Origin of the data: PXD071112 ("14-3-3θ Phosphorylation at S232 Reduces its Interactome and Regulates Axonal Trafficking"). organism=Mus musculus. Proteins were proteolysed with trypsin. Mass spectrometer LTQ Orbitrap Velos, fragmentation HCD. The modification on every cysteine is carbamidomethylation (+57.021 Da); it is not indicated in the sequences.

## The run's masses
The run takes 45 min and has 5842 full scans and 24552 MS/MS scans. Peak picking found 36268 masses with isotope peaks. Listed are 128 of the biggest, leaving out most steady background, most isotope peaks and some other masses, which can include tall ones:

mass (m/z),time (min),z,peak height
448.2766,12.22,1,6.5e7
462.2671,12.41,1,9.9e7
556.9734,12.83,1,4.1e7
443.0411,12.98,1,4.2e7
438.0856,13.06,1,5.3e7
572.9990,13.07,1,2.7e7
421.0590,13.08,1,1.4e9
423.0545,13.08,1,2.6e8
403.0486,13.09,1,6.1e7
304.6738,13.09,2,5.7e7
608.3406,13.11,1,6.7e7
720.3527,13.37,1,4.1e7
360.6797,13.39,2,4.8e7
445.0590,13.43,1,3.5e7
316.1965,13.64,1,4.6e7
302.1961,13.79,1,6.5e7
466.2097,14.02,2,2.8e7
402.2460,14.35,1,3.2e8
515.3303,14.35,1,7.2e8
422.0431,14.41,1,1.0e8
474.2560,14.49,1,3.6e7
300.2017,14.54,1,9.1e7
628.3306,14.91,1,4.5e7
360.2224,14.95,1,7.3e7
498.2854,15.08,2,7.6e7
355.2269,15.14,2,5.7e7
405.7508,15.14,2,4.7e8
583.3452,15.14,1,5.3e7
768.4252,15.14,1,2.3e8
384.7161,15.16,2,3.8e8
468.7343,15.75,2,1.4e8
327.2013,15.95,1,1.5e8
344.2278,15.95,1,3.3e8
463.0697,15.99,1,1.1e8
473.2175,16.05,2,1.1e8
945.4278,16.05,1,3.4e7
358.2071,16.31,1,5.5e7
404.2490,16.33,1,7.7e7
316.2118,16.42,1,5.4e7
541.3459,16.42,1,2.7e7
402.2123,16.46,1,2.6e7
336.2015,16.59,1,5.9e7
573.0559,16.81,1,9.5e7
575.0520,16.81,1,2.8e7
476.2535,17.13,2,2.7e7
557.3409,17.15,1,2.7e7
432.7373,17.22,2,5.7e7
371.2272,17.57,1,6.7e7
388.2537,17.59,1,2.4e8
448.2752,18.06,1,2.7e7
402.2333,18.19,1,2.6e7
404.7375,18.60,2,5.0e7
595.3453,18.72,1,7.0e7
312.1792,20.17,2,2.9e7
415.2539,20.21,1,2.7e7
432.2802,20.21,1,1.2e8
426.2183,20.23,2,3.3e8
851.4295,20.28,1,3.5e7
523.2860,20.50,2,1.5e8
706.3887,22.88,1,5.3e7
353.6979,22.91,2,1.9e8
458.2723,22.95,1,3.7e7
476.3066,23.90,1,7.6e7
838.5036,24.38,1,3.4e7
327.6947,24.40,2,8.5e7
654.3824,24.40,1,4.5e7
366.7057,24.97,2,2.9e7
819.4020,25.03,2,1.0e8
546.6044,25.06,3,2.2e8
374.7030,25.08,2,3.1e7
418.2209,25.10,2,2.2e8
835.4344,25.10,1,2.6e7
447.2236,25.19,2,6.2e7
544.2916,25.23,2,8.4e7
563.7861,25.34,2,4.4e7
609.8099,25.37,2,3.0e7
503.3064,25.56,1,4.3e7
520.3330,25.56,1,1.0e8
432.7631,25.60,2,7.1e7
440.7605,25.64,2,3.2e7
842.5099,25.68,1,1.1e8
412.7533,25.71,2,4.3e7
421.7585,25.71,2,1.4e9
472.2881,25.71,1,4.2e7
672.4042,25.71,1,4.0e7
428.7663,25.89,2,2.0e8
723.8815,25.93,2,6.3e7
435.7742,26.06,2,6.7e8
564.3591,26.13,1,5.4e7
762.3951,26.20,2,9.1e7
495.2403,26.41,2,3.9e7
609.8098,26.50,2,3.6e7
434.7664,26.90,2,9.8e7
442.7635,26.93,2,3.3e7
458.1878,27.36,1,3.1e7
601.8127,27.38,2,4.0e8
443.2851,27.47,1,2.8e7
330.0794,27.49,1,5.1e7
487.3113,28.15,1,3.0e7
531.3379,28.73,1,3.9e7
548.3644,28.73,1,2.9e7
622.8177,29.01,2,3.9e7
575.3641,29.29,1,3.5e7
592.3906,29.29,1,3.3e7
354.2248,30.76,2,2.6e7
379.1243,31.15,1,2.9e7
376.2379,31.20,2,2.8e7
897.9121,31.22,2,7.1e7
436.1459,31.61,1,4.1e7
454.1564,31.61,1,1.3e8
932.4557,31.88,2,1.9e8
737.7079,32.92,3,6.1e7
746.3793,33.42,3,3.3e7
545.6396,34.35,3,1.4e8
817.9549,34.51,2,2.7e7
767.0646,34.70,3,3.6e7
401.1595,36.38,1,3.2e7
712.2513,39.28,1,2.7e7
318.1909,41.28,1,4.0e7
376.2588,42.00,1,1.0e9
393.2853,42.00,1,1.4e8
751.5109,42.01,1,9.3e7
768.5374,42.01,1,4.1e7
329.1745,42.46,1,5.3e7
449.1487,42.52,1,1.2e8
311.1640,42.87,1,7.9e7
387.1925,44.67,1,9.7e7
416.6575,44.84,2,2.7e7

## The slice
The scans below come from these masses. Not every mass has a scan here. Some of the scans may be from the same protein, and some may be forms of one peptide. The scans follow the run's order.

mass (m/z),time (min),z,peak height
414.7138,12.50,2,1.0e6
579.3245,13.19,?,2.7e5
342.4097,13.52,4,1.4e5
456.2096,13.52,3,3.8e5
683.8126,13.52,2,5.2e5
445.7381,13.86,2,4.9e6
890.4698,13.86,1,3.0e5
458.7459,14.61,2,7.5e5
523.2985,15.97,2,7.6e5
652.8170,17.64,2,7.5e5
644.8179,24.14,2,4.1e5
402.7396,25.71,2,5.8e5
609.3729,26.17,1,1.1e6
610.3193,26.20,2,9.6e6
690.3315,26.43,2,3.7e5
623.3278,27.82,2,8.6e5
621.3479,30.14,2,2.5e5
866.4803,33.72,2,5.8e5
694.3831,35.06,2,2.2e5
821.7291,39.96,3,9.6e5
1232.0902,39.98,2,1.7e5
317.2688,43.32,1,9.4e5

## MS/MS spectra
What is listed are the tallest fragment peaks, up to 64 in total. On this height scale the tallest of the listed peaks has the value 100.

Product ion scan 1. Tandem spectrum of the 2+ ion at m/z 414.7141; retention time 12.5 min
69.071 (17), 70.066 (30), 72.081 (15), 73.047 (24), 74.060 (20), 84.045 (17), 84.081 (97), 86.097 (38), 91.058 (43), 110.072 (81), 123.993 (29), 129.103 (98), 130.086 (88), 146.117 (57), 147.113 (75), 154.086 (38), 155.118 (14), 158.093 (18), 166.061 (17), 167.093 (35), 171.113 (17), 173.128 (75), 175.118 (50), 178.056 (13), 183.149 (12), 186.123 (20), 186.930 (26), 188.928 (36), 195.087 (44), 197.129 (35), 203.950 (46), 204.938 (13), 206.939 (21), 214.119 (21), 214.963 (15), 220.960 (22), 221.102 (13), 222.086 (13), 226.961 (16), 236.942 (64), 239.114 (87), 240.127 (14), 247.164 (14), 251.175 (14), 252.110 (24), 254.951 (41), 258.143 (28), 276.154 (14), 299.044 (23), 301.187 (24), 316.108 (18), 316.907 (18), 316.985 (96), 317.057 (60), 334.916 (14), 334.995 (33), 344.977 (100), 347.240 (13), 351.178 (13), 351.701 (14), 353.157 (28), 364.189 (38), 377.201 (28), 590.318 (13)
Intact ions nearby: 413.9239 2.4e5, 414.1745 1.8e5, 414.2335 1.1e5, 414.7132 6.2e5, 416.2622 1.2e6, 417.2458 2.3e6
Peak labels: 129.10 (y1-H2O); 84.08 (Imm-K-NH3); 130.09 (y1-NH3); 239.11 (b2); 110.07 (Imm-H); 147.11 (y1); 364.19 (y6(2+)); 258.14 (y2-H2O); 377.20 (y3); 353.16 (b3); 74.06 (a1); 84.05 (Imm-E-H2O); 72.08 (Imm-V); 276.15 (y2); 590.32 (y5); 221.10 (b2-H2O); 351.18 (int HNV)
Top candidate: THNVTEK
Confidence: 0.98
Protein: Voltage-gated inwardly rectifying potassium channel KCNH7 (Kcnh7, Q9ER47) (or a close relative)

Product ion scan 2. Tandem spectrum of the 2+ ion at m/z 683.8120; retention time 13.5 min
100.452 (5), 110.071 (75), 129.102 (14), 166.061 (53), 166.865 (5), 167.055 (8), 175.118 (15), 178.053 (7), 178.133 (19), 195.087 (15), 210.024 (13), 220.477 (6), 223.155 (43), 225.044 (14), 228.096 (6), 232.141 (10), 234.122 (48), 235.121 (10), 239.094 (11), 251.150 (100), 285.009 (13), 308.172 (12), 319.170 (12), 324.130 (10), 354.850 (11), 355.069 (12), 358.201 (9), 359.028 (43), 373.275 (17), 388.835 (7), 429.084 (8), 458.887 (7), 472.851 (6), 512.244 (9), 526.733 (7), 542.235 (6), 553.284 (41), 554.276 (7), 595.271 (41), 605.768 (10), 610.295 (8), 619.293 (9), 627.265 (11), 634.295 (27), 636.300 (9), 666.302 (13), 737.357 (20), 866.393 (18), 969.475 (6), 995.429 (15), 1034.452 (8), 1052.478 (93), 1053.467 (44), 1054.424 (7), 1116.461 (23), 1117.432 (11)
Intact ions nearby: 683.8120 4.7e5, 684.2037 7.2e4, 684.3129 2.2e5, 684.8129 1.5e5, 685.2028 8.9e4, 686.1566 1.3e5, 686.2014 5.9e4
Peak labels: 251.15 (b2); 1052.48 (y10-CH4SO); 110.07 (Imm-H); 223.16 (a2); 553.28 (y5); 595.27 (y11-CH4SO(2+)); 1116.46 (y10); 175.12 (y1); 308.17 (b3); 319.17 (y3); 627.27 (y11(2+)); 324.13 (int HGE); 232.14 (y2)
Top candidate: LHGEETM(ox)PHSGR
Confidence: 0.99
Protein: Voltage-gated inwardly rectifying potassium channel KCNH7 (Kcnh7, Q9ER47)

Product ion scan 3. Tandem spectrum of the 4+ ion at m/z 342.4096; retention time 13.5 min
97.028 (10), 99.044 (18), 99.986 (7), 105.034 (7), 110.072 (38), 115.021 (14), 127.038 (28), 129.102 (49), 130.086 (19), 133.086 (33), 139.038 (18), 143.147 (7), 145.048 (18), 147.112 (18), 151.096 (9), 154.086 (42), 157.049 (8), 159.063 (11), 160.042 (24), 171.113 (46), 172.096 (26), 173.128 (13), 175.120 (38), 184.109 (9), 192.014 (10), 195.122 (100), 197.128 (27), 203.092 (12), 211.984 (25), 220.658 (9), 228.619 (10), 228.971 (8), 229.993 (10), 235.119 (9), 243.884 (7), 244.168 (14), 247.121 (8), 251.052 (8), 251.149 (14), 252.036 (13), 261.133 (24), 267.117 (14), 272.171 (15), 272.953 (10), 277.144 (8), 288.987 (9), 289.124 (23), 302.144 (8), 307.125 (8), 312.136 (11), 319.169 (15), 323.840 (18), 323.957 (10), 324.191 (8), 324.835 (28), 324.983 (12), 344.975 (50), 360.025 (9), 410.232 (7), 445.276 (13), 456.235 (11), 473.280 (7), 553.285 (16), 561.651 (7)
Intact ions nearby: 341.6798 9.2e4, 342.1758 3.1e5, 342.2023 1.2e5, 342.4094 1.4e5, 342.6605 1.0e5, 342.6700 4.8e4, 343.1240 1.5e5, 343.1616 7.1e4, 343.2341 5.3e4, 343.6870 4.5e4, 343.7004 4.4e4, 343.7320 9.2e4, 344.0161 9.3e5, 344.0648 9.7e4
Same neutral mass as scan 2, in a different charge state and at about the same time. The peaks in common include scan 2's b2, y1, y3 and y5.
Peak labels: 110.07 (Imm-H); 175.12 (y1); 553.29 (y5); 319.17 (y3); 251.15 (b2); 456.24 (y4); 228.62 (y4(2+)); 277.14 (y5(2+)); 302.14 (y3-NH3)
Top candidate: LHGEETM(ox)PHSGR
Confidence: 0.90
Protein: Voltage-gated inwardly rectifying potassium channel KCNH7 (Kcnh7, Q9ER47)

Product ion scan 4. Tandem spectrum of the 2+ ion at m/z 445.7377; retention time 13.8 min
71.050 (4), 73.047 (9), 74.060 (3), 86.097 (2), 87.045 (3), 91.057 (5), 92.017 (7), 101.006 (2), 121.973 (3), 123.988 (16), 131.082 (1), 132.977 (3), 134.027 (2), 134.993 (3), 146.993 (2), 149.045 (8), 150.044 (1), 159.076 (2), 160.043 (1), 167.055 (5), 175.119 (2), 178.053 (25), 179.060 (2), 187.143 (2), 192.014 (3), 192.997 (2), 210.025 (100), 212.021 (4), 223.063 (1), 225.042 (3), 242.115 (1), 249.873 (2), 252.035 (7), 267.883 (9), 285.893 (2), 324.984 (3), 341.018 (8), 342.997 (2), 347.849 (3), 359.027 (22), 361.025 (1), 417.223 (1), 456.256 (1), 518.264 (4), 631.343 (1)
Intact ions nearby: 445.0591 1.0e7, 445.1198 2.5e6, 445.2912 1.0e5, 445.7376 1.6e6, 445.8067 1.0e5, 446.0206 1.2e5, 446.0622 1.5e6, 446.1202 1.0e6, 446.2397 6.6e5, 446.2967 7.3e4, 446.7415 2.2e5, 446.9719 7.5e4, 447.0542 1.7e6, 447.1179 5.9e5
Peak labels: 518.26 (y4); 74.06 (a1); 159.08 (b2); 175.12 (y1); 86.10 (Imm-L/I); 417.22 (y3); 631.34 (y5); 131.08 (a2); 242.12 (b3-H2O)
Top candidate: TGTLTQNR
Confidence: 0.90
Protein: Sodium/potassium-transporting ATPase subunit alpha-3 (Atp1a3, Q6PIC6) (or a close relative)

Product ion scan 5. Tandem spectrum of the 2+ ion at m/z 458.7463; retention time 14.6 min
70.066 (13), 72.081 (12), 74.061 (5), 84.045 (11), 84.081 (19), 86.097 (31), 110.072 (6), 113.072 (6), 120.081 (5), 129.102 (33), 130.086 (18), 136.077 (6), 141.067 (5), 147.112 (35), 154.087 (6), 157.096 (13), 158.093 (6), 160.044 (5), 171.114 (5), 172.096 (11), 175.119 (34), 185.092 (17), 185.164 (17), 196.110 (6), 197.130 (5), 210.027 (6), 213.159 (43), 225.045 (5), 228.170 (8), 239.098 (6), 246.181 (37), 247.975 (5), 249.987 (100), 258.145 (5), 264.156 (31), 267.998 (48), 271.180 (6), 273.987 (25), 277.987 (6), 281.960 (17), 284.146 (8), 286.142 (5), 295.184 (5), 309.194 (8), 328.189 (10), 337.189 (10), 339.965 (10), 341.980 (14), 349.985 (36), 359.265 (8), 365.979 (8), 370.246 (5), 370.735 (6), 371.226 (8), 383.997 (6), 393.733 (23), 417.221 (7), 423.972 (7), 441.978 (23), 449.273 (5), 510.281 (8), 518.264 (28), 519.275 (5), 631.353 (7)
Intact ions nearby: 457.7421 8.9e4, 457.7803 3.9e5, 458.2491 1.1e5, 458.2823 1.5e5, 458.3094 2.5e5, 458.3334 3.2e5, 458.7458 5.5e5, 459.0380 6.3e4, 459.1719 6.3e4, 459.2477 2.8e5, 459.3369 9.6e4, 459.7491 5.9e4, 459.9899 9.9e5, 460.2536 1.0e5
Against scan 4, this peptide measures about 26.02 Da heavier. The peaks in common include that scan's y1, y3, y4 and y5. Moved by the same mass: scan 4's b2 to 185.09.
Peak labels: 175.12 (y1); 86.10 (Imm-L/I); 518.26 (y4); 185.09 (b2); 157.10 (a2); 84.05 (Imm-Q-NH3); 417.22 (y3); 631.35 (y5); 158.09 (y1-NH3); 286.14 (b3); 74.06 (Imm-T); 258.15 (a3)
Top candidate: (+26)-TGTLTQNR
Confidence: 0.60
Protein: Sodium/potassium-transporting ATPase subunit alpha-3 (Atp1a3, Q6PIC6) (or a close relative), if the peptide is right

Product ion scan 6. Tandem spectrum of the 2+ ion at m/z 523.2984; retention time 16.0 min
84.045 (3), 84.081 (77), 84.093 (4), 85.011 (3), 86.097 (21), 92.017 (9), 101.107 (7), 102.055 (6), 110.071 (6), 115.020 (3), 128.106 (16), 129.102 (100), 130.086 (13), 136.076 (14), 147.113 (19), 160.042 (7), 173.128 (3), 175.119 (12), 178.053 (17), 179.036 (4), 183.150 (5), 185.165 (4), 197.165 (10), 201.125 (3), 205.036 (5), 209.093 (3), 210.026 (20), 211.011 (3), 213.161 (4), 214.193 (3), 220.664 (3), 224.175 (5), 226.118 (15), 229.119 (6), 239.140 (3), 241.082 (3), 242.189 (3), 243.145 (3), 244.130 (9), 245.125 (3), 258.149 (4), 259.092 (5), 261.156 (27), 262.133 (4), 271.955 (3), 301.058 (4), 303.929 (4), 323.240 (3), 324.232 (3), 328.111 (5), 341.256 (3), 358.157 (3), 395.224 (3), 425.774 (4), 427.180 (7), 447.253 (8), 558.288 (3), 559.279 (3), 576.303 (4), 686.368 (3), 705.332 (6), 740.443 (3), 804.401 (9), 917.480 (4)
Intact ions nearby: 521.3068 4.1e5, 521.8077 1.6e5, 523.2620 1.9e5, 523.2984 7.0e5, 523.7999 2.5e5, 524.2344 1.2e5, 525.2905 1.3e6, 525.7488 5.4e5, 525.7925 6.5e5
Peak labels: 129.10 (y1-H2O); 84.08 (Imm-K-NH3); 261.16 (y2); 86.10 (Imm-L/I); 147.11 (y1); 130.09 (y1-NH3); 244.13 (y2-NH3); 804.40 (y7); 447.25 (y4); 101.11 (a1); 705.33 (y6); 102.06 (Imm-E); 224.18 (b2-H2O); 576.30 (y5); 917.48 (y8); 686.37 (b6); 242.19 (b2); 341.26 (b3); 214.19 (a2); 558.29 (y5-H2O); 323.24 (b3-H2O); 324.23 (b3-NH3); 243.15 (y2-H2O); 84.05 (Imm-E-H2O); 559.28 (y5-NH3)
Top candidate: KLVEESVNK
Confidence: 0.99
Protein: R3H domain-containing protein 2 (R3hdm2, Q80TM6)

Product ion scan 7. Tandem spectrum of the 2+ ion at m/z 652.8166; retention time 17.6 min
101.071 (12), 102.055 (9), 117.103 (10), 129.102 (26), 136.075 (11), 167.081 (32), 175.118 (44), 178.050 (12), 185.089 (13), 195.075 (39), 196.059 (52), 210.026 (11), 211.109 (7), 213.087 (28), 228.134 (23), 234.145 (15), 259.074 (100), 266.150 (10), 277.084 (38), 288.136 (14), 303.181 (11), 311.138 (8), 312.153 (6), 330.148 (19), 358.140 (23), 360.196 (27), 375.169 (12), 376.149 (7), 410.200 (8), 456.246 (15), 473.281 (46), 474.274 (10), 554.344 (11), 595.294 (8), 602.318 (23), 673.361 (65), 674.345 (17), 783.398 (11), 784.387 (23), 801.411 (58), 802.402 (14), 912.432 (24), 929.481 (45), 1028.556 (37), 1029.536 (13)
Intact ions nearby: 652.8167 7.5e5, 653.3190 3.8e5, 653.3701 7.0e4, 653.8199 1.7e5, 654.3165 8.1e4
Peak labels: 259.07 (b2-H2O); 673.36 (y6); 801.41 (y7); 473.28 (y4); 929.48 (y8); 175.12 (y1); 277.08 (b2); 1028.56 (y9); 213.09 (b2-CH4SO); 360.20 (y3); 228.13 (int VQ); 784.39 (y7-NH3); 602.32 (y5); 358.14 (b3-H2O); 456.25 (y8-H2O(2+)); 101.07 (Imm-Q); 375.17 (int M(ox)VQ); 783.40 (y7-H2O); 303.18 (y2); 102.06 (a1); 376.15 (b3); 312.15 (b3-CH4SO)
Top candidate: EM(ox)VQQAELGQR
Confidence: 0.99
Protein: Potassium/sodium hyperpolarization-activated cyclic nucleotide-gated channel 2 (Hcn2, O88703)

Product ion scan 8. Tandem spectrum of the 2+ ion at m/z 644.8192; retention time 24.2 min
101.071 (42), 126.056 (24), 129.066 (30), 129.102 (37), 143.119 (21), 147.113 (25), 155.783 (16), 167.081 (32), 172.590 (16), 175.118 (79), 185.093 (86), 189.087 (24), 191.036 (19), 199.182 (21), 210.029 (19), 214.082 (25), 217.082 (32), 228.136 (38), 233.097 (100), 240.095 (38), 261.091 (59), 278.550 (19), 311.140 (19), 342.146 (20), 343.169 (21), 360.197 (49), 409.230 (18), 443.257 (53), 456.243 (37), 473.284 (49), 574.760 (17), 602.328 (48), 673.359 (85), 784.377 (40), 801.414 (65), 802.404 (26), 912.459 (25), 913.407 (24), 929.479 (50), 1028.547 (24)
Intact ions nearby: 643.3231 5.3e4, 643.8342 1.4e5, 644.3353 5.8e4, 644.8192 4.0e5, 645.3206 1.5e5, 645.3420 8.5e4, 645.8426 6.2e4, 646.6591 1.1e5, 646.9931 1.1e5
Compared with scan 7, this peptide measures about 15.99 Da lighter. Recurring here: scan 7's y1, y3, y4, y5, y6, y7, y8 and y9. Shifted by that mass: that scan's b2 to 261.09.
Peak labels: 233.10 (a2); 673.36 (y6); 175.12 (y1); 801.41 (y7); 261.09 (b2); 929.48 (y8); 360.20 (y3); 473.28 (y4); 602.33 (y5); 101.07 (Imm-Q); 456.24 (y8-H2O(2+)); 912.46 (y8-NH3); 1028.55 (y9); 343.17 (y3-NH3); 342.15 (b3-H2O)
Top candidate: EMVQQAELGQR
Confidence: 0.99
Protein: Potassium/sodium hyperpolarization-activated cyclic nucleotide-gated channel 2 (Hcn2, O88703)

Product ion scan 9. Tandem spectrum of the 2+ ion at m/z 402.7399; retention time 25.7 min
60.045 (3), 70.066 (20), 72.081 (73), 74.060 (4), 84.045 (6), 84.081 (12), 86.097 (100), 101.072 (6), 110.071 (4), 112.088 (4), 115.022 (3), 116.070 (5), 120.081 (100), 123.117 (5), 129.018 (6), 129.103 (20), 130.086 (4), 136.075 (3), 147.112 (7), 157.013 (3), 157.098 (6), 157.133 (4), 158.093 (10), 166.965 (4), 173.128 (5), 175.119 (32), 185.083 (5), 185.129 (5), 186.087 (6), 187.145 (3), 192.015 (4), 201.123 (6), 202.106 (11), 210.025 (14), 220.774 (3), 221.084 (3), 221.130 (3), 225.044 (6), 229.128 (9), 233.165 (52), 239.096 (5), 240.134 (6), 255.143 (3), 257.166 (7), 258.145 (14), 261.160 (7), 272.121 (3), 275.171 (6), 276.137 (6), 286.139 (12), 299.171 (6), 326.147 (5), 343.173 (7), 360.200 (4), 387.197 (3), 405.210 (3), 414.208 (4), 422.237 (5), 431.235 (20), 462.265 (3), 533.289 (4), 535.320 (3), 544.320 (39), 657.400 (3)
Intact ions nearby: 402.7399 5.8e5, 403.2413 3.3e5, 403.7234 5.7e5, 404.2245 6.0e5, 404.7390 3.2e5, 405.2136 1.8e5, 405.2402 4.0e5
Peak labels: 86.10 (Imm-L/I); 120.08 (Imm-F); 233.17 (a2); 544.32 (y5); 175.12 (y1); 431.24 (y4); 158.09 (y1-NH3); 229.13 (y2-NH3); 261.16 (b2); 343.17 (y3-NH3); 186.09 (int AN); 299.17 (int IAN); 185.13 (int IA); 112.09 (Imm-R-NH3); 360.20 (y3); 414.21 (y4-NH3); 157.13 (int IA-CO); 657.40 (y6)
Top candidate: FIIANAR
Confidence: 0.99
Protein: Voltage-gated inwardly rectifying potassium channel KCNH7 (Kcnh7, Q9ER47) (or a close relative)

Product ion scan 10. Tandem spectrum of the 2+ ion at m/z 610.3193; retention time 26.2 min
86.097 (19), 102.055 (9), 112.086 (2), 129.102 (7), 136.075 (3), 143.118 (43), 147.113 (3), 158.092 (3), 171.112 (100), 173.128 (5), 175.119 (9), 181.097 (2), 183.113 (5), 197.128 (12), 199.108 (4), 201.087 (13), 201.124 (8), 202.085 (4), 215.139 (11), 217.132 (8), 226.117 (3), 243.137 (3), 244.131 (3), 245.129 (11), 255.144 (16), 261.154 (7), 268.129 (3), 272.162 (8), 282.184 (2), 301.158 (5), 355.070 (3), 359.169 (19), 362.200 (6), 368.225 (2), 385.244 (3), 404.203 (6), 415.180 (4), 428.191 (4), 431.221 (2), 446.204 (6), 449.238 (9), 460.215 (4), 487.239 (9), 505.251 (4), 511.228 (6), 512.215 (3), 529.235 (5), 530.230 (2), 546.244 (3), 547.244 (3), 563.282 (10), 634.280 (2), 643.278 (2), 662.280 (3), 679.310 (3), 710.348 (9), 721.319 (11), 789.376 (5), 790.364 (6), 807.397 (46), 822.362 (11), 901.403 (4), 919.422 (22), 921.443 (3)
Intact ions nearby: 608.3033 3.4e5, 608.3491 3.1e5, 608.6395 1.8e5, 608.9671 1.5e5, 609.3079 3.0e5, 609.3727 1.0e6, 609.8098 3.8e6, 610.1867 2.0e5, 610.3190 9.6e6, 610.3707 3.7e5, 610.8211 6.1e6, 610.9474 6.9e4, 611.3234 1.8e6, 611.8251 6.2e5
Peak labels: 171.11 (b2); 807.40 (y7); 143.12 (a2); 86.10 (Imm-L/I); 359.17 (int PFN); 201.09 (int AE); 245.13 (int PF); 563.28 (y5); 449.24 (y4); 102.06 (Imm-E); 710.35 (y6); 217.13 (int PF-CO); 272.16 (a3); 261.15 (y2); 129.10 (y1-H2O); 790.36 (y7-NH3); 362.20 (y3); 404.20 (y7(2+)); 446.20 (int PFNS); 789.38 (y7-H2O); 244.13 (y2-NH3); 147.11 (y1); 546.24 (y5-NH3); 431.22 (y4-H2O)
Top candidate: VAEIPFNSTNK
Confidence: 0.99
Protein: Sodium/potassium-transporting ATPase subunit alpha-3 (Atp1a3, Q6PIC6) (or a close relative)

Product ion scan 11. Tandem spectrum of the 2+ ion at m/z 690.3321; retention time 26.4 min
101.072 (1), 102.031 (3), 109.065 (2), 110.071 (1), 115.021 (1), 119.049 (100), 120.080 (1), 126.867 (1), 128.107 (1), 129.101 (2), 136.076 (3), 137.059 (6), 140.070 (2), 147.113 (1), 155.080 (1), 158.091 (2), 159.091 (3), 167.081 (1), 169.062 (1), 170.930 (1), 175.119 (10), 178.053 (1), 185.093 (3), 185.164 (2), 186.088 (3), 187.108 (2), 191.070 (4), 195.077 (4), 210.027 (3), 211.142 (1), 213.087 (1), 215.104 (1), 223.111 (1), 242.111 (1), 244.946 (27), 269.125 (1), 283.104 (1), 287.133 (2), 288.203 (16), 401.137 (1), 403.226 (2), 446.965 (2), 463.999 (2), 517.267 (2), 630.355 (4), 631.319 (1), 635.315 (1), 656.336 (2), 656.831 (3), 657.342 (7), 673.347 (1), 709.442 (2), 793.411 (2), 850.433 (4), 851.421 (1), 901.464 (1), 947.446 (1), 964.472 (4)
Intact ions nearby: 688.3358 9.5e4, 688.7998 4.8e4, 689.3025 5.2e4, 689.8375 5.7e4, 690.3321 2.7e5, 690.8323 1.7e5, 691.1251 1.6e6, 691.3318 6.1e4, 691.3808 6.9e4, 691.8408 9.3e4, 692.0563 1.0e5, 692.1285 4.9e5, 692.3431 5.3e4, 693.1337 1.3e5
Peak labels: 288.20 (y2); 175.12 (y1); 850.43 (y7); 630.36 (y5); 964.47 (y8); 136.08 (Imm-Y); 517.27 (y4); 158.09 (y1-NH3); 793.41 (y6); 403.23 (y3); 213.09 (b2-H2O); 947.45 (y8-NH3)
Top candidate: ETGQNGYLNDIR
Confidence: 0.99
Protein: R3H domain-containing protein 2 (R3hdm2, Q80TM6)

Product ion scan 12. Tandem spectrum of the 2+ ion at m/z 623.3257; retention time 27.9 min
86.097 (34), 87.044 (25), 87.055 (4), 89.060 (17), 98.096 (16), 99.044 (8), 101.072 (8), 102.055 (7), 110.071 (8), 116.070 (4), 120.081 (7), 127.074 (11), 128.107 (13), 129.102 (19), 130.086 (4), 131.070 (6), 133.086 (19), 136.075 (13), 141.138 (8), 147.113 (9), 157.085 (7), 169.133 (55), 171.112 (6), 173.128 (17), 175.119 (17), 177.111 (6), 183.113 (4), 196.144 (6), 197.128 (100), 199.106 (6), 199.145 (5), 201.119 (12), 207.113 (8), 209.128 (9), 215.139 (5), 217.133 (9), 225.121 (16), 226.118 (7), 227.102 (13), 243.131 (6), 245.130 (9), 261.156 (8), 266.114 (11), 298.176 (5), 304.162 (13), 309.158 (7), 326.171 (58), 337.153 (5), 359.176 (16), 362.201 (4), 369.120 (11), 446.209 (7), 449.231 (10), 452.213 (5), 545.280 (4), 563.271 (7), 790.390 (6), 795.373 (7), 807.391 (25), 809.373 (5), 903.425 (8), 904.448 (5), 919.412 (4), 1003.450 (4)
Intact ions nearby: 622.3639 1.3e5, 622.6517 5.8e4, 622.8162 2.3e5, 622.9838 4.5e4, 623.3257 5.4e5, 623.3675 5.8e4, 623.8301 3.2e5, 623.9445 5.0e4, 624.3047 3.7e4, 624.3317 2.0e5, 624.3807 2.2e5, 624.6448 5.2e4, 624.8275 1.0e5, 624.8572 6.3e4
Against scan 10, the neutral mass is about 26.01 Da heavier. Recurring here: that scan's y1, y2, y3, y4, y5 and y7. Shifted by that mass: scan 10's b2 to 197.13.
Peak labels: 197.13 (b2); 326.17 (b3); 169.13 (a2); 86.10 (Imm-L/I); 807.39 (y7); 129.10 (y1-H2O); 98.10 (a1); 225.12 (int EI-H2O); 449.23 (y4); 147.11 (y1); 261.16 (y2); 102.06 (Imm-E); 120.08 (Imm-F); 563.27 (y5); 243.13 (int EI); 215.14 (int EI-CO); 298.18 (a3); 87.06 (Imm-N); 362.20 (y3); 130.09 (y1-NH3)
Top candidate: (+26)-VAEIPFNSTNK
Confidence: 0.85
Protein: Sodium/potassium-transporting ATPase subunit alpha-3 (Atp1a3, Q6PIC6) (or a close relative)

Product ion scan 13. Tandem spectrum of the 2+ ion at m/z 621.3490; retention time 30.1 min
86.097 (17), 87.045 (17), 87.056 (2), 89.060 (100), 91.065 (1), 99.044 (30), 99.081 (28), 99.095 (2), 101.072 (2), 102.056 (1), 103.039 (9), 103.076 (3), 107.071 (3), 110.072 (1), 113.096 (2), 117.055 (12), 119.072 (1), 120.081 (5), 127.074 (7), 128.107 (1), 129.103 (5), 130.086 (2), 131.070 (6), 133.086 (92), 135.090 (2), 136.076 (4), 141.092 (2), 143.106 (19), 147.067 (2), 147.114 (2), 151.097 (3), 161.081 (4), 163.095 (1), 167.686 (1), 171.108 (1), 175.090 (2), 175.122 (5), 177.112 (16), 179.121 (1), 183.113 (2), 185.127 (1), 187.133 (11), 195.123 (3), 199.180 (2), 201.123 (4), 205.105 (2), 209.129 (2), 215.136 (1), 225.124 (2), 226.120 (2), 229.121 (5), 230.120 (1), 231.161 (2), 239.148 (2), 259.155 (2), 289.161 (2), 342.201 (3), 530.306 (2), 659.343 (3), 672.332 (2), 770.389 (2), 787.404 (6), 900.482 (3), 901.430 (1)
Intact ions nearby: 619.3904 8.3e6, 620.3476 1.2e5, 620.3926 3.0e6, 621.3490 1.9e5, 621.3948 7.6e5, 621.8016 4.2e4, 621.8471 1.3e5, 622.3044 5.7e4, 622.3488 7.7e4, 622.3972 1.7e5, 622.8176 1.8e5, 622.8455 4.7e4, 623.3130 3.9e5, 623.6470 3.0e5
Peak labels: 86.10 (Imm-L/I); 787.40 (y6); 175.12 (y1); 229.12 (b2); 201.12 (a2); 659.34 (y5); 900.48 (y7); 342.20 (b3); 530.31 (y4); 770.39 (y6-NH3); 87.06 (Imm-N); 101.07 (Imm-Q); 289.16 (y2); 102.06 (Imm-E)
Top candidate: LDLLQEQLNR
Confidence: 0.90
Protein: Voltage-gated inwardly rectifying potassium channel KCNH7 (Kcnh7, Q9ER47)

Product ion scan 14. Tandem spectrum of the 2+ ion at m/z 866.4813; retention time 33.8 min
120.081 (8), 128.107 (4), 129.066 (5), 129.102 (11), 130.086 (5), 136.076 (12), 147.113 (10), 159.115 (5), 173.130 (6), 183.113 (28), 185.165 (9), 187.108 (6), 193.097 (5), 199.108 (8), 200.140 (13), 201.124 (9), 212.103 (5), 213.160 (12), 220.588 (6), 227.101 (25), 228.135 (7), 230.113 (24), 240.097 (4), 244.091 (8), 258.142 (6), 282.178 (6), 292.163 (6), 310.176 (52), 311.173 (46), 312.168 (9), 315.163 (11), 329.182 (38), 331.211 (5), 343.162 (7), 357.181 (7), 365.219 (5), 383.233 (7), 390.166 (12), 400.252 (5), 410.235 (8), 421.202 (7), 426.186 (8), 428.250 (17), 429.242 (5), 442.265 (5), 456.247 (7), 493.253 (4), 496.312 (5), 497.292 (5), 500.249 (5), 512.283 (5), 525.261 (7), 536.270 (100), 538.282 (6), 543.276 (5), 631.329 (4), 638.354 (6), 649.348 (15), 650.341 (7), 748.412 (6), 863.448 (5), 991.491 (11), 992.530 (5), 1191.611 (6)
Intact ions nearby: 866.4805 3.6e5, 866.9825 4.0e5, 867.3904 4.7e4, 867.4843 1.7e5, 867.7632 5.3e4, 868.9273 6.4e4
Peak labels: 536.27 (y4); 310.18 (y2); 311.17 (b3-H2O); 329.18 (b3); 183.11 (b2-H2O); 227.10 (int PE); 230.11 (int TQ); 428.25 (b4); 649.35 (y5); 200.14 (int QV-CO); 213.16 (int VL); 390.17 (int PEY); 136.08 (Imm-Y); 991.49 (y9); 129.10 (y1-H2O); 147.11 (y1); 185.17 (int VL-CO); 201.12 (b2); 199.11 (int PE-CO); 410.24 (b4-H2O); 244.09 (int GAD); 421.20 (y3-H2O); 228.14 (int QV); 343.16 (int GADV); 292.16 (y2-H2O); 748.41 (y6); 1191.61 (y11); 173.13 (a2); 258.14 (int SLG); 212.10 (int TQ-H2O); 863.45 (y7); 130.09 (y1-NH3); 442.27 (int TQVL); 400.25 (a4); 129.07 (int GA)
Top candidate: VTQVLSLGADVLPEYK
Confidence: 0.99
Protein: Voltage-gated inwardly rectifying potassium channel KCNH7 (Kcnh7, Q9ER47) (or a close relative)

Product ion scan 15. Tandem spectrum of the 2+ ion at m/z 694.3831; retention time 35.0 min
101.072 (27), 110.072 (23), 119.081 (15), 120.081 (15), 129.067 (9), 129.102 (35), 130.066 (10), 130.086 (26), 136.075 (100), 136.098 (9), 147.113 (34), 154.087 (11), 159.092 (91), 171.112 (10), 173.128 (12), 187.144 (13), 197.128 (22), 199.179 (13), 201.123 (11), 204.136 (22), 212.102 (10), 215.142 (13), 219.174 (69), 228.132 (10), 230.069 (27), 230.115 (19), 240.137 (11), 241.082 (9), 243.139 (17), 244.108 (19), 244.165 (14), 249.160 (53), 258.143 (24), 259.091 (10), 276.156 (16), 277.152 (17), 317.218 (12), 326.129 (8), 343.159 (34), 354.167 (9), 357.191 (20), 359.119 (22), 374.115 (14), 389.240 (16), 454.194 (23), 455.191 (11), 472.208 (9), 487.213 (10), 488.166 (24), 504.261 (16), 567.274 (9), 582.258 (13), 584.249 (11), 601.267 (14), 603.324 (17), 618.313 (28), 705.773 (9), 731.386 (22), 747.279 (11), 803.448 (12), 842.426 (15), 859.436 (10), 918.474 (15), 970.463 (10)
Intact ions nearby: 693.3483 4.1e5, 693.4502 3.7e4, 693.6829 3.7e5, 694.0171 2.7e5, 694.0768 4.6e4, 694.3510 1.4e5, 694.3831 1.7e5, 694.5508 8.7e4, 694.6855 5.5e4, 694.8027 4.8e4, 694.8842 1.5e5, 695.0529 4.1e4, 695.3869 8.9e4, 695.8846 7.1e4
Peak labels: 159.09 (Imm-W); 129.10 (y1-H2O); 147.11 (y1); 130.09 (y1-NH3); 258.14 (int SLG); 204.14 (y2); 357.19 (b3); 918.47 (y9); 842.43 (b8); 803.45 (y8); 317.22 (y3); 171.11 (b2)
Top candidate: IGWLDSLGTQIGK
Confidence: 0.99
Protein: Voltage-gated inwardly rectifying potassium channel KCNH7 (Kcnh7, Q9ER47)

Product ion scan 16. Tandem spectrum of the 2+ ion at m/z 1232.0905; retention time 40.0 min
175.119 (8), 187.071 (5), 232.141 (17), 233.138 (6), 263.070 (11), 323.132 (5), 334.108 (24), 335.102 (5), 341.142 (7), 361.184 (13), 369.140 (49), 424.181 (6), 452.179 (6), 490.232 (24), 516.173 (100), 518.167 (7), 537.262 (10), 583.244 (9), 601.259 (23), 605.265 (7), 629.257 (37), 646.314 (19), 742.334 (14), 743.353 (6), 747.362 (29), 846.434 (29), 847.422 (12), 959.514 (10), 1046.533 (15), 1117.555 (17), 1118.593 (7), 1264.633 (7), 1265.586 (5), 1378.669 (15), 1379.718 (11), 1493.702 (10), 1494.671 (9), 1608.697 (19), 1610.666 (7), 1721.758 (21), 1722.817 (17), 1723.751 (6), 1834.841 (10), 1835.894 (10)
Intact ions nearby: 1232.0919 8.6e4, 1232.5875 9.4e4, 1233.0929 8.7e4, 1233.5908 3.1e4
Peak labels: 516.17 (b5); 369.14 (b4); 629.26 (b6); 747.36 (y7); 846.43 (y8); 490.23 (y4); 334.11 (int ADM(ox)); 601.26 (a6); 646.31 (y6); 232.14 (y2); 1046.53 (y10); 1378.67 (y13); 742.33 (b7); 361.18 (y3); 263.07 (int DM(ox)); 959.51 (y9); 1493.70 (y14); 175.12 (y1); 1264.63 (y12); 341.14 (a4); 452.18 (b5-CH4SO); 187.07 (int AD)
Top candidate: (pyro)-QAADM(ox)ILLDDNFASIVTGVEEGR
Confidence: 0.99
Protein: Sodium/potassium-transporting ATPase subunit alpha-3 (Atp1a3, Q6PIC6) (or a close relative)

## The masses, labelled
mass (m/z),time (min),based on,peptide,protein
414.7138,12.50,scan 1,THNVTEK,Kcnh7 (or a close relative)
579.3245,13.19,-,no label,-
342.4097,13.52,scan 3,LHGEETM(ox)PHSGR,Kcnh7
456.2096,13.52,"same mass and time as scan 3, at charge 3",LHGEETM(ox)PHSGR,Kcnh7
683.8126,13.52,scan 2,LHGEETM(ox)PHSGR,Kcnh7
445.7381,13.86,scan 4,TGTLTQNR,Atp1a3 (or a close relative)
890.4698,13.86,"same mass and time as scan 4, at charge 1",TGTLTQNR,Atp1a3 (or a close relative)
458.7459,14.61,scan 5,(+26)-TGTLTQNR (uncertain),"Atp1a3 (or a close relative), if the peptide is right"
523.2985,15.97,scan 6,KLVEESVNK,R3hdm2
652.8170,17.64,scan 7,EM(ox)VQQAELGQR,Hcn2
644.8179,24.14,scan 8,EMVQQAELGQR,Hcn2
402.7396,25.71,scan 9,FIIANAR,Kcnh7 (or a close relative)
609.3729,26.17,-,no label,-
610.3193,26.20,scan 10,VAEIPFNSTNK,Atp1a3 (or a close relative)
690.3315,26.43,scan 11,ETGQNGYLNDIR,R3hdm2
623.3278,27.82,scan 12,(+26)-VAEIPFNSTNK,Atp1a3 (or a close relative)
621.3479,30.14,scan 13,LDLLQEQLNR,Kcnh7
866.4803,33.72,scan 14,VTQVLSLGADVLPEYK,Kcnh7 (or a close relative)
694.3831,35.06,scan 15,IGWLDSLGTQIGK,Kcnh7
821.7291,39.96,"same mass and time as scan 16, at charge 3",(pyro)-QAADM(ox)ILLDDNFASIVTGVEEGR,Atp1a3 (or a close relative)
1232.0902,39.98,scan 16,(pyro)-QAADM(ox)ILLDDNFASIVTGVEEGR,Atp1a3 (or a close relative)
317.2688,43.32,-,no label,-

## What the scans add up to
- Scans 1, 2, 3, 9, 13, 14 and 15: 6 peptides of Voltage-gated inwardly rectifying potassium channel KCNH7 (Kcnh7, Q9ER47). These scans cover residues 29-35, 367-389, 585-597, 964-975 and 1034-1043 of its 1195 residues. 3 of the peptides could also come from a close relative.
- Scans 4, 10, 12 and 16: 3 peptides of Sodium/potassium-transporting ATPase subunit alpha-3 (Atp1a3, Q6PIC6). These scans cover residues 368-375, 467-477 and 734-756 of its 1013 residues. Each could also come from a close relative. Scan 5 may belong here too.
- Scans 6 and 11: 2 peptides of R3H domain-containing protein 2 (R3hdm2, Q80TM6). These scans cover residues 20-28 and 302-313 of its 1044 residues.